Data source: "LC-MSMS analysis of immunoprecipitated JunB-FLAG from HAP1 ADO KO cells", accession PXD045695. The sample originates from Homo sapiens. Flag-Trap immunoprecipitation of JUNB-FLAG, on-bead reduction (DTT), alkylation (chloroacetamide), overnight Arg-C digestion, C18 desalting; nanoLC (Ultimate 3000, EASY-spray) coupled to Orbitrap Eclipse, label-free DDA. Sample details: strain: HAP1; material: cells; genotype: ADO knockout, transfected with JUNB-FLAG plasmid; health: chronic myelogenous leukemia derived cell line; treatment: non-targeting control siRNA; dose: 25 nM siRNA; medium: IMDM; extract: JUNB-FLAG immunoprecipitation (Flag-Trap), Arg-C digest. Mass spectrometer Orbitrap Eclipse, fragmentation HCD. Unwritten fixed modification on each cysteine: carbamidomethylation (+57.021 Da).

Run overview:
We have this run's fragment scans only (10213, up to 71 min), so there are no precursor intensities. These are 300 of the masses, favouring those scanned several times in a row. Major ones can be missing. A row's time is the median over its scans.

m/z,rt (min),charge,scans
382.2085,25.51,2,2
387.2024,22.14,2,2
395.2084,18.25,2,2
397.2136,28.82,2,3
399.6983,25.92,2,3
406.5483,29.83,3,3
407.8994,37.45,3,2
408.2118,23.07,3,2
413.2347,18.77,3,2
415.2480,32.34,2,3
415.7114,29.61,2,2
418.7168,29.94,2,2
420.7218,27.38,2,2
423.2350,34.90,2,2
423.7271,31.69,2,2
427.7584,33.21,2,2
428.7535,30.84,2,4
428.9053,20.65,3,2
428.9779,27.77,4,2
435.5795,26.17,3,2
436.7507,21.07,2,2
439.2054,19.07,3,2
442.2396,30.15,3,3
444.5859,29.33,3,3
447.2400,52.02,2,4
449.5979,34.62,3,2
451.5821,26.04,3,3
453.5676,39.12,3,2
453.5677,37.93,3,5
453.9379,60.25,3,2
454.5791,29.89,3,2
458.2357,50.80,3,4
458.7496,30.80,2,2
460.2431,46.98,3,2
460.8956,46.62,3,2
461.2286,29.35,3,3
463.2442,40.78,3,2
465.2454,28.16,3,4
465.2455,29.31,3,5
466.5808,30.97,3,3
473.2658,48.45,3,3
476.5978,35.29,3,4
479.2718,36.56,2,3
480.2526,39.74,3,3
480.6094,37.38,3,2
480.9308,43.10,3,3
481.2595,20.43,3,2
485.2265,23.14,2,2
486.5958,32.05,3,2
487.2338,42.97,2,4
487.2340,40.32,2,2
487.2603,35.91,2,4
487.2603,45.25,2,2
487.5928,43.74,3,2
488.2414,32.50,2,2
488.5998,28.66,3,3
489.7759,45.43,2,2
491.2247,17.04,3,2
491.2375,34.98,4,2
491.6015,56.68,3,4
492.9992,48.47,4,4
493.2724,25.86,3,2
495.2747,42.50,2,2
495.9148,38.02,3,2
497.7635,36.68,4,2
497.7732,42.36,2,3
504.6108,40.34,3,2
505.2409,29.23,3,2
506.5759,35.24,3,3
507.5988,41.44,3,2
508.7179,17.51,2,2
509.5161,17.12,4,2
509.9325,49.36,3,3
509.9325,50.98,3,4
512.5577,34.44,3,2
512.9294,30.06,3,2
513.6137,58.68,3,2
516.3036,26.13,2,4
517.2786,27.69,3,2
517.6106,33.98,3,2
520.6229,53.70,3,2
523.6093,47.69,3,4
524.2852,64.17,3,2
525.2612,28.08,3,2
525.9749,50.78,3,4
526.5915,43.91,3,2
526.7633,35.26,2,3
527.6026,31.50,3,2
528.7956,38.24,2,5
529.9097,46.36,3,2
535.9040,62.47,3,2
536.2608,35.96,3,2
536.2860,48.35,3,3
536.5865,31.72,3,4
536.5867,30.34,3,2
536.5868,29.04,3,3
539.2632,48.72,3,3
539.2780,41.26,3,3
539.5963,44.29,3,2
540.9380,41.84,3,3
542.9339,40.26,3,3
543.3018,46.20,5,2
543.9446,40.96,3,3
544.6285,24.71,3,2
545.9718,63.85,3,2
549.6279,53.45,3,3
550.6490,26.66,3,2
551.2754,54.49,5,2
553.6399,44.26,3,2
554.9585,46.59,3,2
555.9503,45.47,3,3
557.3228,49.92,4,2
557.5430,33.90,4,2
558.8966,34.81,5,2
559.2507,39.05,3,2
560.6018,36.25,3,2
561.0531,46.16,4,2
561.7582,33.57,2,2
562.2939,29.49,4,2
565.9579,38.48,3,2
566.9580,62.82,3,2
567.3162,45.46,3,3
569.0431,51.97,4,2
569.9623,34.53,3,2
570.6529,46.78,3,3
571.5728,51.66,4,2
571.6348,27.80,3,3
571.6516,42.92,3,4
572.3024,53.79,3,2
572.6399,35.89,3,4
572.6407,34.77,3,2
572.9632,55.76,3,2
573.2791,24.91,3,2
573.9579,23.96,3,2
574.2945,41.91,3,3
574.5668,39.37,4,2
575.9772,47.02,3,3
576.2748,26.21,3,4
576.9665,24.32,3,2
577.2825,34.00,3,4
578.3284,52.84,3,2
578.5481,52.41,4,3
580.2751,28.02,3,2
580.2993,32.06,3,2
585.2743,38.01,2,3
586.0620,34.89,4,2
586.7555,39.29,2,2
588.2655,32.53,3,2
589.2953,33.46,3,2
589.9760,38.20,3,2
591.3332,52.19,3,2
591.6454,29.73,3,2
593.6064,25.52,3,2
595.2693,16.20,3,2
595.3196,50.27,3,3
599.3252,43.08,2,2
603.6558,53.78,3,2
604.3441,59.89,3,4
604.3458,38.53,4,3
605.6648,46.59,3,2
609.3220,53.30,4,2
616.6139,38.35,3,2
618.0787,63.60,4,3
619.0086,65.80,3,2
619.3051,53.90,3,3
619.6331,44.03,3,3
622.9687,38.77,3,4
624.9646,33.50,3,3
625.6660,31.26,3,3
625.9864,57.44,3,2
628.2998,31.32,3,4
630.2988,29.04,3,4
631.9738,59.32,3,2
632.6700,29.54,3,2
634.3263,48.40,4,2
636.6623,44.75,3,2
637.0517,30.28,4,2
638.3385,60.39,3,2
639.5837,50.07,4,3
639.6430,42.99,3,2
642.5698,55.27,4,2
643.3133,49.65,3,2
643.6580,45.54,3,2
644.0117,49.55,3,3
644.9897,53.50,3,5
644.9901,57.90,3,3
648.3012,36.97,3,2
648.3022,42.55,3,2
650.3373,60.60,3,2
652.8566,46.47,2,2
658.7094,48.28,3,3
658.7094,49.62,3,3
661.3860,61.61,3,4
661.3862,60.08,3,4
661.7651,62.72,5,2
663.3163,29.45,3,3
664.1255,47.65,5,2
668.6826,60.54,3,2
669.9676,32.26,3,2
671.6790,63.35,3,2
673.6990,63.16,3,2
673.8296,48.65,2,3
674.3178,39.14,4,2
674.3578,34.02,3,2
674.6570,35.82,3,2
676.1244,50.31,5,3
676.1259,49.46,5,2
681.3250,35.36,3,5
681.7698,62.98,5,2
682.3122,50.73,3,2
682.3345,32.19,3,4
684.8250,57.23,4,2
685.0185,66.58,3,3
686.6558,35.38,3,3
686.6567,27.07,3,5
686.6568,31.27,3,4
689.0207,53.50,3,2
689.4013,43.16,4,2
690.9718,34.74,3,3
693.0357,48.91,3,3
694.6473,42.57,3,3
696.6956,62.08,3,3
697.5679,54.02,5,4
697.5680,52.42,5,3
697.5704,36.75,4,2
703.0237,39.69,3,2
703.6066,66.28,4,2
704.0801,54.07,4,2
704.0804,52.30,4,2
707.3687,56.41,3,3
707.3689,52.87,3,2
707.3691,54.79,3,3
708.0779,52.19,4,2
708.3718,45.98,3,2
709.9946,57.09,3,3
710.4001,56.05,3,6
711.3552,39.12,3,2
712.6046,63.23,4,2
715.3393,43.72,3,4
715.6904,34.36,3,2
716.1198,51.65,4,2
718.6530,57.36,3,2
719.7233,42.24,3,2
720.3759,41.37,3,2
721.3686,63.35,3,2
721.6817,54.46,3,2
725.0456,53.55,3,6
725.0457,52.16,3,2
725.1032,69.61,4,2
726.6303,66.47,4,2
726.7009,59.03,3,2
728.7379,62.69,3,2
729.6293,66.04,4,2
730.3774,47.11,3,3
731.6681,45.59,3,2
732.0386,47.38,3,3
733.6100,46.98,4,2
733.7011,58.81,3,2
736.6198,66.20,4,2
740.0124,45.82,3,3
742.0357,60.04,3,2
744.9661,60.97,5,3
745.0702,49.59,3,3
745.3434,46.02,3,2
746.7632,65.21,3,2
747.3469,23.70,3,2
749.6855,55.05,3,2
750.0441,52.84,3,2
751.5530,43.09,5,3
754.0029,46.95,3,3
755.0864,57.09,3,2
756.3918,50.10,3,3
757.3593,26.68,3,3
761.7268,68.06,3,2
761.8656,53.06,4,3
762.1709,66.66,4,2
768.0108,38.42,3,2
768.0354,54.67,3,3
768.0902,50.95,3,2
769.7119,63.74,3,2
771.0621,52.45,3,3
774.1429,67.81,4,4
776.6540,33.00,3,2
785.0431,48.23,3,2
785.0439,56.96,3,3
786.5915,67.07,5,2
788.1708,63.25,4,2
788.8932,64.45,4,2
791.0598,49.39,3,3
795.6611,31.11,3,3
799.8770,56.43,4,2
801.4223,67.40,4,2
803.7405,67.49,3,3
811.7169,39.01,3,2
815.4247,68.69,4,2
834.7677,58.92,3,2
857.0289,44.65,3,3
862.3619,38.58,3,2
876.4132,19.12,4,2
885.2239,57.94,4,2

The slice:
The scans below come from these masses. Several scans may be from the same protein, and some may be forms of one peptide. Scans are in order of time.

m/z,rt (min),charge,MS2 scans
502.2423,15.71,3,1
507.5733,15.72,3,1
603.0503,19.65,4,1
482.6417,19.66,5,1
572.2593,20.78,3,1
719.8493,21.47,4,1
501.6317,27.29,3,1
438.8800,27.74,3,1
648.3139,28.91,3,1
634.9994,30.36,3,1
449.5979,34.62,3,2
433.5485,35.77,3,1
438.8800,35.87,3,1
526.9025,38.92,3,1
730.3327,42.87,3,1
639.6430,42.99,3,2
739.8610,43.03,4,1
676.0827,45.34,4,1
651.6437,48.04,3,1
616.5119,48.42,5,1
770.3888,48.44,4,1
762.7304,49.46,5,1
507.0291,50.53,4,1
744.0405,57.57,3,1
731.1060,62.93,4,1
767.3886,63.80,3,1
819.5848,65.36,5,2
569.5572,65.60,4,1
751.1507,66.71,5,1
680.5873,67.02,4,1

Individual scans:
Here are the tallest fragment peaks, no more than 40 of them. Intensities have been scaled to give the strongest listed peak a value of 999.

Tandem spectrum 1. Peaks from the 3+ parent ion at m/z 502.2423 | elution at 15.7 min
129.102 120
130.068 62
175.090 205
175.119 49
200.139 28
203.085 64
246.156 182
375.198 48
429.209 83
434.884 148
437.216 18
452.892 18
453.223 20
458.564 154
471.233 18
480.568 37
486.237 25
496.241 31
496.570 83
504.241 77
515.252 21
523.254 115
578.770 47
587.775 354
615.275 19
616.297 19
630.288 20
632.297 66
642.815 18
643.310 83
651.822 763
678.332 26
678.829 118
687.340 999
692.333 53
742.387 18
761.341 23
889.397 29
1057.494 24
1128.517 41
Candidate peptides: {"MAKERQEQEEAR": 0.99}
Fragment matches:
mz,ion
175.090,a2
175.119,y1
200.139,internal AK
203.085,b2
246.156,y2
375.198,y3
434.884,y10^3
437.216,b7^2
458.564,y11^3
496.241,precursor-18^3
496.570,precursor-17^3
504.241,y4
523.254,y8^2
578.770,y9-18^2
587.775,y9^2
615.275,y5-17
630.288,b10^2
632.297,y5
642.815,y10-18^2
643.310,y10-17^2
651.822,y10^2
678.332,y11-18^2
678.829,y11-17^2
687.340,y11^2
761.341,y6
889.397,y7

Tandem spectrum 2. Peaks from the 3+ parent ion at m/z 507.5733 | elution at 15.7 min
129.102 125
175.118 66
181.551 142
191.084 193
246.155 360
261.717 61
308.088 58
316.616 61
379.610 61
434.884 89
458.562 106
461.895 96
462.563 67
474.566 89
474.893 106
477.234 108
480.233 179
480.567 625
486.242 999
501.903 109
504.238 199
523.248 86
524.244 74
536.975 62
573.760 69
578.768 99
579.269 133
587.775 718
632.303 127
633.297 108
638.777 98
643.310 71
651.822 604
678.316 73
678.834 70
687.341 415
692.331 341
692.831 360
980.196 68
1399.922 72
Against scan 1, this peptide measures about 15.99 Da heavier. Shared peaks include that scan's y4, y5, y8^2, y9^2, y10^2, y10^3, y11^2 and y11^3.
Candidate peptides: {"M(ox)AKERQEQEEAR": 0.99}
Fragment matches:
mz,ion
175.118,y1
191.084,a2
246.155,y2
434.884,y10^3
458.562,y11^3
486.242,precursor-64^3
501.903,precursor-17^3
504.238,y4
523.248,y8^2
573.760,b9^2
578.768,y9-18^2
579.269,y9-17^2
587.775,y9^2
632.303,y5
643.310,y10-17^2
651.822,y10^2
678.834,y11-17^2
687.341,y11^2

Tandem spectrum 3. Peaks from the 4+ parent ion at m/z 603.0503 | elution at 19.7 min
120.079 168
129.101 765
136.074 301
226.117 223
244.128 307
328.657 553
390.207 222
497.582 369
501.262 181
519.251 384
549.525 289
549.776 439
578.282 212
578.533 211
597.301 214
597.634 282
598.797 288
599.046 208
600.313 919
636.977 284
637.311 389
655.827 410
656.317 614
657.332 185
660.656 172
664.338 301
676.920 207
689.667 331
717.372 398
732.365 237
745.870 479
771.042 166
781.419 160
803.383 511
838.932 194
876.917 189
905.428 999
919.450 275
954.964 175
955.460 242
Candidate peptides: {"VDKSAVGFDYQGKTEKHESQR": 0.99}
Fragment matches:
mz,ion
120.079,imm F
136.074,imm Y
244.128,internal DK
328.657,y5^2
390.207,y3
497.582,y12^3
501.262,b5
519.251,y4
549.525,y19^4
549.776,y19^4 isotope
578.282,y20^4
578.533,y20^4 isotope
598.797,precursor-17^4
599.046,precursor-17^4 isotope
600.313,y10^2
636.977,y16^3
637.311,y16^3 isotope
655.827,y11-17^2
660.656,y17^3
664.338,y11^2
689.667,y18^3
732.365,y19^3
745.870,y12^2
803.383,y13^2
876.917,y14^2
905.428,y15^2
919.450,b9
954.964,y16^2
955.460,y16^2 isotope

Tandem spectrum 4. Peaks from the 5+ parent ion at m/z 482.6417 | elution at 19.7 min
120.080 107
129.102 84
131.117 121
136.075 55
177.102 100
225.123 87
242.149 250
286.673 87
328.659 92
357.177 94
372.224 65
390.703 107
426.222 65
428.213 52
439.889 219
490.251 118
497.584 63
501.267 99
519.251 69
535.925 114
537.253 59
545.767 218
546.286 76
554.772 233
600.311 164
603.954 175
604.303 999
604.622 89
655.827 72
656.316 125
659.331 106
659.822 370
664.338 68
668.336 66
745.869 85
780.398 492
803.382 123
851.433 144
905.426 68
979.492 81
Same neutral mass as scan 3, in a different charge state and at about the same time. Recurring here: scan 3's y4, y5^2, y10^2, y11^2, y12^2, y12^3, y13^2 and y15^2.
Candidate peptides: {"VDKSAVGFDYQGKTEKHESQR": 0.90}
Fragment matches:
mz,ion
120.080,imm F
136.075,imm Y
328.659,y5^2
497.584,y12^3
501.267,b5
519.251,y4
535.925,y13^3
600.311,y10^2
603.954,y15^3
655.827,y11-17^2
656.316,y5
664.338,y11^2
745.869,y12^2
803.382,y13^2
905.426,y15^2

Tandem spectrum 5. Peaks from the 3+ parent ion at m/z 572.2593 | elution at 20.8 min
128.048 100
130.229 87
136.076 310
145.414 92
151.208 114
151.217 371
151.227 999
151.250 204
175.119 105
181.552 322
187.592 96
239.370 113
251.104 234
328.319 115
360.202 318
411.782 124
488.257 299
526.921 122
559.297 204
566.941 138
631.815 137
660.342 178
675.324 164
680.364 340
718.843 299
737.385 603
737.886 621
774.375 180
Candidate peptides: {"CKICESYNTAQAGGR": 0.90}
Fragment matches:
mz,ion
136.076,imm Y
175.119,y1
360.202,y4
488.257,y5
559.297,y6
660.342,y7
774.375,y8

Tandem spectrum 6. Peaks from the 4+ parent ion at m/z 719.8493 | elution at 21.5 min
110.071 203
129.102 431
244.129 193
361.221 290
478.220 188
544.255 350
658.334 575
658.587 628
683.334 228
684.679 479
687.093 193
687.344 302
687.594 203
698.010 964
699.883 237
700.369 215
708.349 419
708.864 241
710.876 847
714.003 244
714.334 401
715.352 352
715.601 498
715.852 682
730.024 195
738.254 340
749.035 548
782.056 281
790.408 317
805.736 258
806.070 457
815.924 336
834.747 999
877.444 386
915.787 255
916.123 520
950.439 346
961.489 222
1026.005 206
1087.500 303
Candidate peptides: {"MDKSAVGHEYQSKLSKHCSQVDSVR": 0.99}
Fragment matches:
mz,ion
110.071,imm H
244.129,internal DK
361.221,y3
478.220,b9^2
544.255,y9^2
658.334,y23^4
658.587,y23^4 isotope
687.093,y24^4
687.344,y24^4 isotope
687.594,y24^4 2nd isotope
715.352,precursor-18^4
715.601,precursor-17^4
715.852,precursor-17^4 isotope
730.024,y18^3
749.035,y19^3
782.056,y20^3
790.408,y7
805.736,y21^3
806.070,y21^3 isotope
815.924,y14^2
834.747,y22^3
877.444,y23^3
915.787,y24^3
916.123,y24^3 isotope
950.439,y8
961.489,y16^2
1026.005,y17^2
1087.500,y9

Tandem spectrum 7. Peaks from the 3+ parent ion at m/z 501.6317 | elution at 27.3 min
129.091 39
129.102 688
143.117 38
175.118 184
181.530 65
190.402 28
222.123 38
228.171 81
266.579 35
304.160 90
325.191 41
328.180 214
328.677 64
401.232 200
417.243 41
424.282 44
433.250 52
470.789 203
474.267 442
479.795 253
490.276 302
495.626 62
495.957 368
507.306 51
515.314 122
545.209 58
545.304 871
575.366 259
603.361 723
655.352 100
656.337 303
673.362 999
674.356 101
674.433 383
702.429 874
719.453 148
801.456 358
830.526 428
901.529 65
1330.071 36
Candidate peptides: {"RYIGIVKQAGLER": 0.99}
Fragment matches:
mz,ion
175.118,y1
228.171,internal VK
304.160,y2
328.180,y6-18^2
401.232,y7^2
417.243,y3
433.250,b3
470.789,b8-18^2
474.267,y4
479.795,b8^2
490.276,b4
495.626,precursor-18^3
495.957,precursor-17^3
507.306,y9^2
515.314,b9^2
545.304,y5
575.366,a5
603.361,b5
655.352,y6-18
656.337,y6-17
673.362,y6
674.433,a6
702.429,b6
801.456,y7
830.526,b7

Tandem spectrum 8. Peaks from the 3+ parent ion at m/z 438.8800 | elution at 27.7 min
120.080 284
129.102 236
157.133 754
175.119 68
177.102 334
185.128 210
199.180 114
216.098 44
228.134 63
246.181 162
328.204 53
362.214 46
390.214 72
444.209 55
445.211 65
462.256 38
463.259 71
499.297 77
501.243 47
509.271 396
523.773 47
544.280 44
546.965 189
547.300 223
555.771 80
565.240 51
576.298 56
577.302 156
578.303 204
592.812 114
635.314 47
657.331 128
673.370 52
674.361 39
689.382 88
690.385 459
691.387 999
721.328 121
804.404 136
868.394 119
Candidate peptides: {"GFGGKFGVQM(ox)DR": 0.90}
Fragment matches:
mz,ion
120.080,imm F
175.119,y1
177.102,a2
501.243,y4-64
523.773,y10-64^2
555.771,y10^2
565.240,y4
657.331,y6-64
721.328,y6
804.404,y7-64
868.394,y7

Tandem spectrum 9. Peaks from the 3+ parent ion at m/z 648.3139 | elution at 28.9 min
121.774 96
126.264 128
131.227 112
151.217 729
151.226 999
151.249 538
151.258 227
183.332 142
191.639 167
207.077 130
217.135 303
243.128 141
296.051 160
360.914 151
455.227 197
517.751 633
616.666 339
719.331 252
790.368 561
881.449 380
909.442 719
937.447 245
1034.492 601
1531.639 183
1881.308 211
Candidate peptides: {"ATREEPPGAPFAENTAER": 0.60}
Fragment matches:
mz,ion
455.227,b9^2
517.751,y9^2
719.331,y6
790.368,y7
881.449,a9
909.442,b9
937.447,y8
1034.492,y9

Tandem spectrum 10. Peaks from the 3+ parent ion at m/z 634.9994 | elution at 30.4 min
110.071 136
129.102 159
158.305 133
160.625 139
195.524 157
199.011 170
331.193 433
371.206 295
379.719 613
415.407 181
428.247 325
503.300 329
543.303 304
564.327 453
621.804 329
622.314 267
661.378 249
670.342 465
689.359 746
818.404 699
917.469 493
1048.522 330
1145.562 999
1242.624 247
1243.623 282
Candidate peptides: {"HKLANPPPMVEGEGLASR": 0.90}
Fragment matches:
mz,ion
110.071,imm H
331.193,b6^2
371.206,b7-17^2
379.719,b7^2
428.247,b8^2
503.300,y5
543.303,b10^2
564.327,b5
621.804,y12^2
661.378,b6
670.342,y13^2
689.359,y7
818.404,y8
917.469,y9
1048.522,y10
1145.562,y11
1242.624,y12
1243.623,y12 isotope

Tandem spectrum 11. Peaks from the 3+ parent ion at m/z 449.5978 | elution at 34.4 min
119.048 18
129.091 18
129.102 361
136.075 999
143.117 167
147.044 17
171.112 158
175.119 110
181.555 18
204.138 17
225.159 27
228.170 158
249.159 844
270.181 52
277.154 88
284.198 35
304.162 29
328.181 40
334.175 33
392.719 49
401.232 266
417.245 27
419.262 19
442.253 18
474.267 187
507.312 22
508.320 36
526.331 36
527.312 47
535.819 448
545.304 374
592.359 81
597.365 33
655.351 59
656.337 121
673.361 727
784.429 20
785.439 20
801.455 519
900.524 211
Relative to scan 7, this peptide measures about 156.10 Da lighter. Shared peaks include that scan's y2, y3, y4, y5, y6, y7, y7^2 and y9^2. Shifted by that mass: that scan's b3 to 277.154 (b2 here), b4 to 334.175 (b3 here).
Candidate peptides: {"YIGIVKQAGLER": 0.99}
Fragment matches:
mz,ion
136.075,imm Y
143.117,internal IG-28
171.112,internal IG
175.119,y1
228.170,internal VK
249.159,a2
270.181,internal GIV
277.154,b2
284.198,internal IGI
304.162,y2
328.181,y6-18^2
334.175,b3
392.719,y7-17^2
401.232,y7^2
417.245,y3
442.253,y8-17^2
474.267,y4
507.312,y9^2
535.819,y10^2
545.304,y5
592.359,y11^2
655.351,y6-18
656.337,y6-17
673.361,y6
784.429,y7-17
785.439,y7-17 isotope
801.455,y7
900.524,y8

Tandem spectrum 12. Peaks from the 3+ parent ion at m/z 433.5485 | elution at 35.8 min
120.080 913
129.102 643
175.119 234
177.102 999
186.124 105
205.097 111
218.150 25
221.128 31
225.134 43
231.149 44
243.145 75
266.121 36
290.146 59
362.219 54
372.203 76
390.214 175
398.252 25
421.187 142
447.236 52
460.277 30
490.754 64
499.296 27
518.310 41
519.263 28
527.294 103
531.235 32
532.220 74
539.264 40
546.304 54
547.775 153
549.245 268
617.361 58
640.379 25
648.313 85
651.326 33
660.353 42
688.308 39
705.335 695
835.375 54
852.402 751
Compared with scan 8, the neutral mass is about 15.99 Da lighter. Shared peaks include that scan's y1. Moved by the same mass, divided by the ion's charge: that scan's y4 to 549.245, y6 to 705.335, y7 to 852.402, y10^2 to 547.775.
Candidate peptides: {"GFGGKFGVQMDR": 0.99}
Fragment matches:
mz,ion
120.080,imm F
175.119,y1
177.102,a2
186.124,internal GK
205.097,b2
243.145,internal GGK
266.121,y4-18^2
290.146,y2
390.214,internal FGGK
421.187,y3
447.236,b5
490.754,y8^2
519.263,y9^2
531.235,y4-18
532.220,y4-17
539.264,y10-17^2
547.775,y10^2
549.245,y4
648.313,y5
651.326,b7
688.308,y6-17
705.335,y6
835.375,y7-17
852.402,y7

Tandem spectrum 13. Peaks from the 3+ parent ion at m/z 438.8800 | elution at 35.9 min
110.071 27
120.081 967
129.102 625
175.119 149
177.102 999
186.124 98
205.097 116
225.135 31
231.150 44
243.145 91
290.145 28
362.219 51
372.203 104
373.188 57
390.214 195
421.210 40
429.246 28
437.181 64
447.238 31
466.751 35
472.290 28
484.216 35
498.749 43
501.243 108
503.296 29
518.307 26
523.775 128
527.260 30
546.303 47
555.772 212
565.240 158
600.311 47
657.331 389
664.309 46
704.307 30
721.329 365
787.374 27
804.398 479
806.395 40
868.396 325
The same precursor as scan 8, but 8 min later. The peaks in common include that scan's y1, y4, y6, y7 and y10^2.
Candidate peptides: {"GFGGKFGVQM(ox)DR": 0.99}
Fragment matches:
mz,ion
120.081,imm F
175.119,y1
177.102,a2
186.124,internal GK
205.097,b2
243.145,internal GGK
290.145,y2
390.214,internal FGGK
437.181,y3
447.238,b5
466.751,y8-64^2
498.749,y8^2
501.243,y4-64
523.775,y10-64^2
527.260,y9^2
555.772,y10^2
565.240,y4
600.311,y5-64
657.331,y6-64
664.309,y5
704.307,y6-17
721.329,y6
804.398,y7-64
868.396,y7

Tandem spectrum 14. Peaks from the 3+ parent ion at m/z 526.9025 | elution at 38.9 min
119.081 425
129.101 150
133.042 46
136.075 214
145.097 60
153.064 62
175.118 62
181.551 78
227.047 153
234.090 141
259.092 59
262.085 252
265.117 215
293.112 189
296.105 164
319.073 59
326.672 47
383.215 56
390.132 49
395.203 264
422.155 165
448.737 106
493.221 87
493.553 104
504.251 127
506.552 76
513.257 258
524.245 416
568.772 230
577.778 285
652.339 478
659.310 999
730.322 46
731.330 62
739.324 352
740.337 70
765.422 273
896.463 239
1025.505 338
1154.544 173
Candidate peptides: {"TCYEEMLKEGYR": 0.99}
Fragment matches:
mz,ion
133.042,imm C(cam)
136.075,imm Y
175.118,y1
234.090,a2
259.092,internal EE
262.085,b2
265.117,internal YE-28
293.112,internal YE
326.672,y5^2
383.215,y6^2
390.132,internal EEM
395.203,y3
422.155,internal YEE
448.737,y7^2
493.221,y11^3
493.553,y11^3 isotope
504.251,y8-18^2
513.257,y8^2
524.245,y4
568.772,y9-18^2
577.778,y9^2
652.339,y5
659.310,y10^2
730.322,y11-18^2
739.324,y11^2
765.422,y6
896.463,y7
1025.505,y8
1154.544,y9

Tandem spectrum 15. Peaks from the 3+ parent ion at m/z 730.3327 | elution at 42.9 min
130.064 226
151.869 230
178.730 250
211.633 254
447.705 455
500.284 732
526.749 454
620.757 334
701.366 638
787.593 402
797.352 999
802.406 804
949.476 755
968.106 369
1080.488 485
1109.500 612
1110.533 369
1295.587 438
Candidate peptides: {"NPRGEEGGPWCFTSNPEVR": 0.90}
Fragment matches:
mz,ion
447.705,b9^2
500.284,y4
620.757,b11^2
701.366,y6
797.352,b8
802.406,y7
949.476,y8
1080.488,b10
1109.500,y9
1295.587,y10

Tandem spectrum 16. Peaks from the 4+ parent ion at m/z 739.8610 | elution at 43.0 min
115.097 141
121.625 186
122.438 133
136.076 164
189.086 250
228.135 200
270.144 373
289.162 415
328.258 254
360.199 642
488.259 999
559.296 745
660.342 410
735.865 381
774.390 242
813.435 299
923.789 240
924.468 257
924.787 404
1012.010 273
Compared with scan 5, this peptide measures about 1241.66 Da heavier. Shared peaks include scan 5's y4, y5, y6, y7 and y8.
Candidate peptides: {"STVQFHILGMKCKICESYNTAQAGGR": 0.90}
Fragment matches:
mz,ion
136.076,imm Y
189.086,b2
228.135,internal VQ
270.144,b3-18
289.162,y3
360.199,y4
488.259,y5
559.296,y6
660.342,y7
774.390,y8
813.435,b7

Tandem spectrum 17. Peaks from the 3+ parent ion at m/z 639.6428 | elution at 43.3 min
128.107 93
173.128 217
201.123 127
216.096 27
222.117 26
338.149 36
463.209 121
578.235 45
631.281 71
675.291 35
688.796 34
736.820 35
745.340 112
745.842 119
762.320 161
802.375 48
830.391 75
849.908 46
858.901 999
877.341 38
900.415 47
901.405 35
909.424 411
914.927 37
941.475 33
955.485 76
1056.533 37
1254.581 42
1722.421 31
Candidate peptides: {"VTGGLLDRLDDSPDQCR": 0.99}
Fragment matches:
mz,ion
173.128,a2
201.123,b2
216.096,internal TGG
338.149,y5^2
463.209,y3
578.235,y4
631.281,y10^2
675.291,y5
688.796,y11^2
736.820,y12-17^2
745.340,y12^2
745.842,y12^2 isotope
762.320,y6
830.391,y14^2
858.901,y15^2
877.341,y7
900.415,y16-18^2
909.424,y16^2

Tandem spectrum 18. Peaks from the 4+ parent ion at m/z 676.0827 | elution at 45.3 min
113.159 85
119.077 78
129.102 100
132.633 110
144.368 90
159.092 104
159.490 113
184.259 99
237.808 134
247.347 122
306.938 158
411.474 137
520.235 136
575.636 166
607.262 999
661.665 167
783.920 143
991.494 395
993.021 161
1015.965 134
Candidate peptides: {"YYKVNLKRPCPFWNDISQCGR": 0.60}
Fragment matches:
mz,ion
159.092,imm W
520.235,y4
607.262,y5
783.920,b12^2
991.494,b15^2

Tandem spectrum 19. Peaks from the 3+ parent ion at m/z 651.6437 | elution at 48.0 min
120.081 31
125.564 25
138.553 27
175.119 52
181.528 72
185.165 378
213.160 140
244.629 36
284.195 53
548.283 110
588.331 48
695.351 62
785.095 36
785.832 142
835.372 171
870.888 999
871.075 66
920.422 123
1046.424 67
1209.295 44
Candidate peptides: {"LVAVCRDGEEEFPFER": 0.90}
Fragment matches:
mz,ion
120.081,imm F
175.119,y1
185.165,a2
213.160,b2
284.195,b3
548.283,y4
695.351,y5
785.832,y12^2
835.372,y13^2
870.888,y14^2
920.422,y15^2

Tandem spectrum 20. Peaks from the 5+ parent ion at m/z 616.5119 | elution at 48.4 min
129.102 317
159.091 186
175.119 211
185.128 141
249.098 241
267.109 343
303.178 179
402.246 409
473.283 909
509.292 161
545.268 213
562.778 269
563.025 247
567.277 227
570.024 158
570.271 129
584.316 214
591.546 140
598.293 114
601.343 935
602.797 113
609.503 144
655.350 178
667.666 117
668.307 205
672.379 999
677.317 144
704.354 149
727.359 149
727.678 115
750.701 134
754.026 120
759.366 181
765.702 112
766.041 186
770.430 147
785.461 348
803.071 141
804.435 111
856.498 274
Candidate peptides: {"EHGAFDAVKCTHWAEGGKGALALAQAVQR": 0.90}
Fragment matches:
mz,ion
159.091,imm W
175.119,y1
185.128,internal AL
249.098,b2-18
267.109,b2
303.178,y2
402.246,y3
473.283,y4
584.316,y5-17
601.343,y5
655.350,y19^3
668.307,b12-18^2
672.379,y6
770.430,y16^2
785.461,y7
803.071,b23^3
856.498,y8

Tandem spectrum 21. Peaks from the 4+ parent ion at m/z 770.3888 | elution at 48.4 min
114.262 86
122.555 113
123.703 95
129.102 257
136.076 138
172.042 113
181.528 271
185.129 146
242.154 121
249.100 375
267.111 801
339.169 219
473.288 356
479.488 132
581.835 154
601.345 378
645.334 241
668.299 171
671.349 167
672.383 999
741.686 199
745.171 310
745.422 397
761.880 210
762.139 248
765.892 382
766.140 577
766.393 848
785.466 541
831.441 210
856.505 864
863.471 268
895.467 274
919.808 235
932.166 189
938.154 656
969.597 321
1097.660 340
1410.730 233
The same neutral mass as scan 20, in a different charge state and at about the same time. The peaks in common include scan 20's b2, y4, y5, y6, y7 and y8.
Candidate peptides: {"EHGAFDAVKCTHWAEGGKGALALAQAVQR": 0.90}
Fragment matches:
mz,ion
185.129,internal AL
249.100,b2-18
267.111,b2
473.288,y4
601.345,y5
668.299,b12-18^2
672.383,y6
741.686,b21^3
765.892,precursor-18^4
766.140,precursor-17^4
766.393,precursor-17^4 isotope
785.466,y7
856.505,y8
863.471,y17^2
895.467,y25^3
938.154,y27^3
969.597,y9
1097.660,y11

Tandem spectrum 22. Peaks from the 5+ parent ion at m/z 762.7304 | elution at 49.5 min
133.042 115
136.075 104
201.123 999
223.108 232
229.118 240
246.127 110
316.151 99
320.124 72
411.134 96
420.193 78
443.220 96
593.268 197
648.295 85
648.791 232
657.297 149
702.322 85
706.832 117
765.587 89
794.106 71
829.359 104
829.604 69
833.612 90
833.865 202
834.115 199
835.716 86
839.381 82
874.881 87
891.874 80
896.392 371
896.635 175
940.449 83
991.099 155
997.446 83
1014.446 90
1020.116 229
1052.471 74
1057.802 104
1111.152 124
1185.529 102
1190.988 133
Candidate peptides: {"DLSYCLSGMYDHRYGDSEFTVQSTTGHCVHMR": 0.90}
Fragment matches:
mz,ion
133.042,imm C(cam)
136.075,imm Y
201.123,a2
229.118,b2
316.151,b3
411.134,internal SYC
420.193,y6^2
443.220,y3
593.268,y10^2
648.295,y11-18^2
648.791,y11-17^2
657.297,y11^2
702.322,y5
706.832,y12^2
835.716,y21^3
839.381,y6
896.392,b8
991.099,b26^3
997.446,y8
1020.116,y26^3
1057.802,y27^3
1111.152,y28^3
1185.529,y10
1190.988,b20-17^2

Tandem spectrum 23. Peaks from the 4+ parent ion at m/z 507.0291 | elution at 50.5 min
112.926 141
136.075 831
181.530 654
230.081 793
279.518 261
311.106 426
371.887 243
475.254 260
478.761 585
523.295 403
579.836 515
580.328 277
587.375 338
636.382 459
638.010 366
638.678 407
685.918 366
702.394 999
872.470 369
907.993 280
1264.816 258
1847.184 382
Candidate peptides: {"LPAEDEVLLQKLREESR": 0.90}
Fragment matches:
mz,ion
478.761,y16^4
523.295,y8^2
579.836,y9^2
636.382,y10^2
638.010,y16^3
685.918,y11^2
872.470,y14^2
907.993,y15^2

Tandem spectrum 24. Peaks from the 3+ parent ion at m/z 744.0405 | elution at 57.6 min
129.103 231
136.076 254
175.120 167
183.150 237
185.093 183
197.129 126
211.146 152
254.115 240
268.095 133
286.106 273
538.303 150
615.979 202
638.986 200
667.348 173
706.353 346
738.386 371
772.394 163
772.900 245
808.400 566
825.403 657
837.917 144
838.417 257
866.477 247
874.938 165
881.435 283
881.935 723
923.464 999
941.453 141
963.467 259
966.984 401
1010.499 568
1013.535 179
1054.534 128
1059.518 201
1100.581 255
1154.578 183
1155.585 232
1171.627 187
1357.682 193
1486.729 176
Candidate peptides: {"LPSSPVYEDAASFKAELSYR": 0.99}
Fragment matches:
mz,ion
136.076,imm Y
175.120,y1
183.150,a2
185.093,internal PS
197.129,internal PV
211.146,b2
538.303,y4
667.348,y5
706.353,y19^3
738.386,y6
825.403,y14^2
837.917,b16-18^2
838.417,b16-17^2
866.477,y7
874.938,y15^2
923.464,y16^2
966.984,y17^2
1010.499,y18^2
1059.518,b10
1100.581,y9
1154.578,y10-17
1155.585,y10-17 isotope
1171.627,y10
1357.682,y12
1486.729,y13

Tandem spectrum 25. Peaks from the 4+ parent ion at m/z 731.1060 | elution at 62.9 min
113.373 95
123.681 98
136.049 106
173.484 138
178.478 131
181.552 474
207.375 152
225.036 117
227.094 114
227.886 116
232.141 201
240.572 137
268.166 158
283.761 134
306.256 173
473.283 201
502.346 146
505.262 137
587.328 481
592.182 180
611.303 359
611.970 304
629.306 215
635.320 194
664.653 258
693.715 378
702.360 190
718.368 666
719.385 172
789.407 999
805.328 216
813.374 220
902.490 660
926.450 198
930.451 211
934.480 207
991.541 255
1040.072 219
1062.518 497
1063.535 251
Candidate peptides: {"IGPKEDFFHCLKCNLCLAMNLQGR": 0.90}
Fragment matches:
mz,ion
232.141,y2
268.166,b3
473.283,y4
587.328,y5
718.368,y6
789.407,y7
902.490,y8
930.451,b15^2
1062.518,y9

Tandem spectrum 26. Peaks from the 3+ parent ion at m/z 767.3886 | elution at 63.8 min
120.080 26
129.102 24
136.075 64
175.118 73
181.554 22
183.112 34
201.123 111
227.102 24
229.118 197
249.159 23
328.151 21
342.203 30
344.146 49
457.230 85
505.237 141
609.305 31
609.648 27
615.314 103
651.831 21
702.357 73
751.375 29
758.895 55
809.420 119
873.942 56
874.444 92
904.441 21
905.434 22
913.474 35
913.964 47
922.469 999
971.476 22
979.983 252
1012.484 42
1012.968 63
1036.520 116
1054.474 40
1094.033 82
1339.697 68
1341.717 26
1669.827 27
Candidate peptides: {"LDIDPETITWQRVLDTNDR": 0.99}
Fragment matches:
mz,ion
175.118,y1
201.123,a2
227.102,internal PE
229.118,b2
328.151,internal PET
342.203,b3
344.146,internal DID
457.230,b4
505.237,y4
651.831,y10^2
702.357,y11^2
758.895,y12^2
809.420,y13^2
873.942,y14^2
874.444,y14^2 isotope
913.474,y15-18^2
913.964,y15-17^2
922.469,y15^2
979.983,y16^2
1036.520,y17^2
1094.033,y18^2

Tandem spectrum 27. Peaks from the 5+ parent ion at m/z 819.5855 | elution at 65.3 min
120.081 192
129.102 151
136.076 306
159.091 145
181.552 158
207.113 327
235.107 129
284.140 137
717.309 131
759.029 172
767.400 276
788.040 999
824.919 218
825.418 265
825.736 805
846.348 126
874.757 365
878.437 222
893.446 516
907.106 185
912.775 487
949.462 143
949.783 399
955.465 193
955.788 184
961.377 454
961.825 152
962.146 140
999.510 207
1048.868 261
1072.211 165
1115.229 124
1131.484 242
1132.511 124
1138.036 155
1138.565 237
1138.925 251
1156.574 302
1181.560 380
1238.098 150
Candidate peptides: {"GLPWSCSVEDVQNFLSDCTIHDGAAGVHFIYTREGR": 0.90}
Fragment matches:
mz,ion
120.081,imm F
136.076,imm Y
159.091,imm W
284.140,internal PW
717.309,internal PWSCSV
759.029,y20^3
767.400,y14^2
788.040,y21^3
824.919,y15^2
825.418,y15^2 isotope
825.736,y22^3
874.757,y23^3
893.446,y16^2
912.775,y24^3
955.465,y25^3
1131.484,b10
1138.036,y20^2
1181.560,y21^2
1238.098,y22^2

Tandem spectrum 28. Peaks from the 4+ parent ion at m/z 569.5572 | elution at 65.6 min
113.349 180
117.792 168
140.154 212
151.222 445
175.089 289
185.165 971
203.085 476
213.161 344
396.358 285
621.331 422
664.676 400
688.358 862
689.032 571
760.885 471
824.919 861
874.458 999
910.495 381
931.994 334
Candidate peptides: {"VLAMLVQEMKSIMQRDLNR": 0.90}
Fragment matches:
mz,ion
175.089,internal AM-28
185.165,a2
203.085,internal AM
213.161,b2
664.676,y16^3
688.358,y17^3
760.885,y12^2
824.919,y13^2
874.458,y14^2

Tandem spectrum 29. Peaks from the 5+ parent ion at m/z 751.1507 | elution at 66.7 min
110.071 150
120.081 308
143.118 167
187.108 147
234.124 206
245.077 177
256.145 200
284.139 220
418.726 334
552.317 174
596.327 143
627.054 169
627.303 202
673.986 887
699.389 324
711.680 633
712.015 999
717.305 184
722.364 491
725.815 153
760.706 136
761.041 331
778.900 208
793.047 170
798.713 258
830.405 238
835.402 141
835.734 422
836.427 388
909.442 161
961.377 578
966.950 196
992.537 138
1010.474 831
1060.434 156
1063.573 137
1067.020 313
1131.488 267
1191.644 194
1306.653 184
Against scan 27, this peptide measures about 342.17 Da lighter. Recurring here: that scan's b10. Shifted by that mass, divided by the ion's charge: that scan's y14^2 to 596.327 (y11^2 here), y16^2 to 722.364 (y13^2 here), y20^2 to 966.950 (y17^2 here), y21^2 to 1010.474 (y18^2 here), y21^3 to 673.986 (y18^3 here).
Candidate peptides: {"GLPWSCSVEDVQNFLSDCTIHDGAAGVHFIYTR": 0.99}
Fragment matches:
mz,ion
110.071,imm H
120.081,imm F
143.118,a2
187.108,internal SV
245.077,internal ED
256.145,internal PW-28
284.139,internal PW
418.726,y6^2
552.317,y4
596.327,y11^2
673.986,y18^3
699.389,y5
711.680,y19^3
712.015,y19^3 isotope
717.305,internal PWSCSV
722.364,y13^2
760.706,y20^3
761.041,y20^3 isotope
778.900,y14^2
798.713,y21^3
909.442,y16^2
966.950,y17^2
992.537,y8
1010.474,y18^2
1063.573,y9
1067.020,y19^2
1131.488,b10
1191.644,y11
1306.653,y12

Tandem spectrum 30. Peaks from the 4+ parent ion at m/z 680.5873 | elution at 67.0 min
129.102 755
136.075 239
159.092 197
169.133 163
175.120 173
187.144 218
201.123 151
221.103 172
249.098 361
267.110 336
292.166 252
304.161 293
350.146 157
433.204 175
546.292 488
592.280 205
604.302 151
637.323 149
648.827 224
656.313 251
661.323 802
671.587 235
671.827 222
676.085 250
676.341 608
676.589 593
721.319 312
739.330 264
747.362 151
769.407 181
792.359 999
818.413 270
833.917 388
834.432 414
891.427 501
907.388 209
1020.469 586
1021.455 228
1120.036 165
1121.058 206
Candidate peptides: {"EHTIEEWKELIYKEVMDLEER": 0.99}
Fragment matches:
mz,ion
136.075,imm Y
159.092,imm W
175.120,y1
249.098,b2-18
267.110,b2
292.166,internal YK
304.161,y2
350.146,b3-18
433.204,y3
546.292,y4
592.280,b5-18
656.313,y10^2
661.323,y5
676.085,precursor-18^4
676.341,precursor-17^4
676.589,precursor-17^4 isotope
721.319,b6-18
739.330,b6
769.407,y12^2
792.359,y6
818.413,y19^3
833.917,y13^2
891.427,y7
907.388,b7-18
1020.469,y8
1120.036,y17^2

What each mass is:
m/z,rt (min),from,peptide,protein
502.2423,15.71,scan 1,MAKERQEQEEAR,CTTN
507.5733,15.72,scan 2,M(ox)AKERQEQEEAR,CTTN
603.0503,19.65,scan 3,VDKSAVGFDYQGKTEKHESQR,CTTN
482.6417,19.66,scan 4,VDKSAVGFDYQGKTEKHESQR,CTTN
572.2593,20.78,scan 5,CKICESYNTAQAGGR,RCHY1
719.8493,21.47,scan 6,MDKSAVGHEYQSKLSKHCSQVDSVR,CTTN
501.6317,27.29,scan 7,RYIGIVKQAGLER,HNRNPF
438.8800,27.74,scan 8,GFGGKFGVQM(ox)DR,CTTN
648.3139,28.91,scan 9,ATREEPPGAPFAENTAER (uncertain),"SETD1A, if the peptide is right"
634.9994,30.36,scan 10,HKLANPPPMVEGEGLASR,ANK3
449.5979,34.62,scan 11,YIGIVKQAGLER,HNRNPF
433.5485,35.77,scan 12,GFGGKFGVQMDR,CTTN
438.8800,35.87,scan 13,GFGGKFGVQM(ox)DR,CTTN
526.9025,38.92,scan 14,TCYEEMLKEGYR,RCHY1
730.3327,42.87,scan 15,NPRGEEGGPWCFTSNPEVR,HGF
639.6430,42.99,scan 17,VTGGLLDRLDDSPDQCR,ANK3
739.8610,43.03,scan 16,STVQFHILGMKCKICESYNTAQAGGR,RCHY1
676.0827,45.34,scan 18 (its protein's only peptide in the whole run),YYKVNLKRPCPFWNDISQCGR (uncertain),"ERO1A, if the peptide is right (rests on one peptide)"
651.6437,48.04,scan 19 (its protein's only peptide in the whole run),LVAVCRDGEEEFPFER,GGNBP2 (rests on one peptide)
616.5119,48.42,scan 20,EHGAFDAVKCTHWAEGGKGALALAQAVQR,MTHFD1
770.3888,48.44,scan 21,EHGAFDAVKCTHWAEGGKGALALAQAVQR,MTHFD1
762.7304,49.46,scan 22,DLSYCLSGMYDHRYGDSEFTVQSTTGHCVHMR,HNRNPF
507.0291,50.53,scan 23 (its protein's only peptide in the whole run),LPAEDEVLLQKLREESR,PPP2R3C (rests on one peptide)
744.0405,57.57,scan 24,LPSSPVYEDAASFKAELSYR,CTTN
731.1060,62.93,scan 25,IGPKEDFFHCLKCNLCLAMNLQGR,RCHY1
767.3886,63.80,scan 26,LDIDPETITWQRVLDTNDR,MTHFD1
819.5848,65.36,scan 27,GLPWSCSVEDVQNFLSDCTIHDGAAGVHFIYTREGR,HNRNPF
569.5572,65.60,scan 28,VLAMLVQEMKSIMQRDLNR,SETD1A
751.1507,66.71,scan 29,GLPWSCSVEDVQNFLSDCTIHDGAAGVHFIYTR,HNRNPF
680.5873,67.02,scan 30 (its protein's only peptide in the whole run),EHTIEEWKELIYKEVMDLEER,MAPK8 (rests on one peptide)

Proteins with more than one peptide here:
- Scans 1, 2, 3, 4, 6, 8, 12, 13 and 24: 5 peptides of Src substrate cortactin (CTTN, Q14247). These scans cover residues 95-131, 169-189, 377-388 and 415-434 of its 550 residues.
- Scans 5, 14, 16 and 25: 4 peptides of RING finger and CHY zinc finger domain-containing protein 1 (RCHY1, Q96PM5). These scans cover residues 110-133, 171-182 and 229-254 of its 261 residues.
- Scans 7, 11, 22, 27 and 29: 5 peptides of Heterogeneous nuclear ribonucleoprotein F (HNRNPF, P52597). These scans cover residues 17-52, 218-230 and 263-294 of its 415 residues.
- Scans 10 and 17: 2 peptides of Ankyrin-3 (ANK3, Q12955). These scans cover residues 1028-1045 and 4218-4234 of its 4377 residues.
- Scans 20, 21 and 26: 2 peptides of C-1-tetrahydrofolate synthase, cytoplasmic (MTHFD1, P11586). These scans cover residues 521-539 and 776-804 of its 935 residues.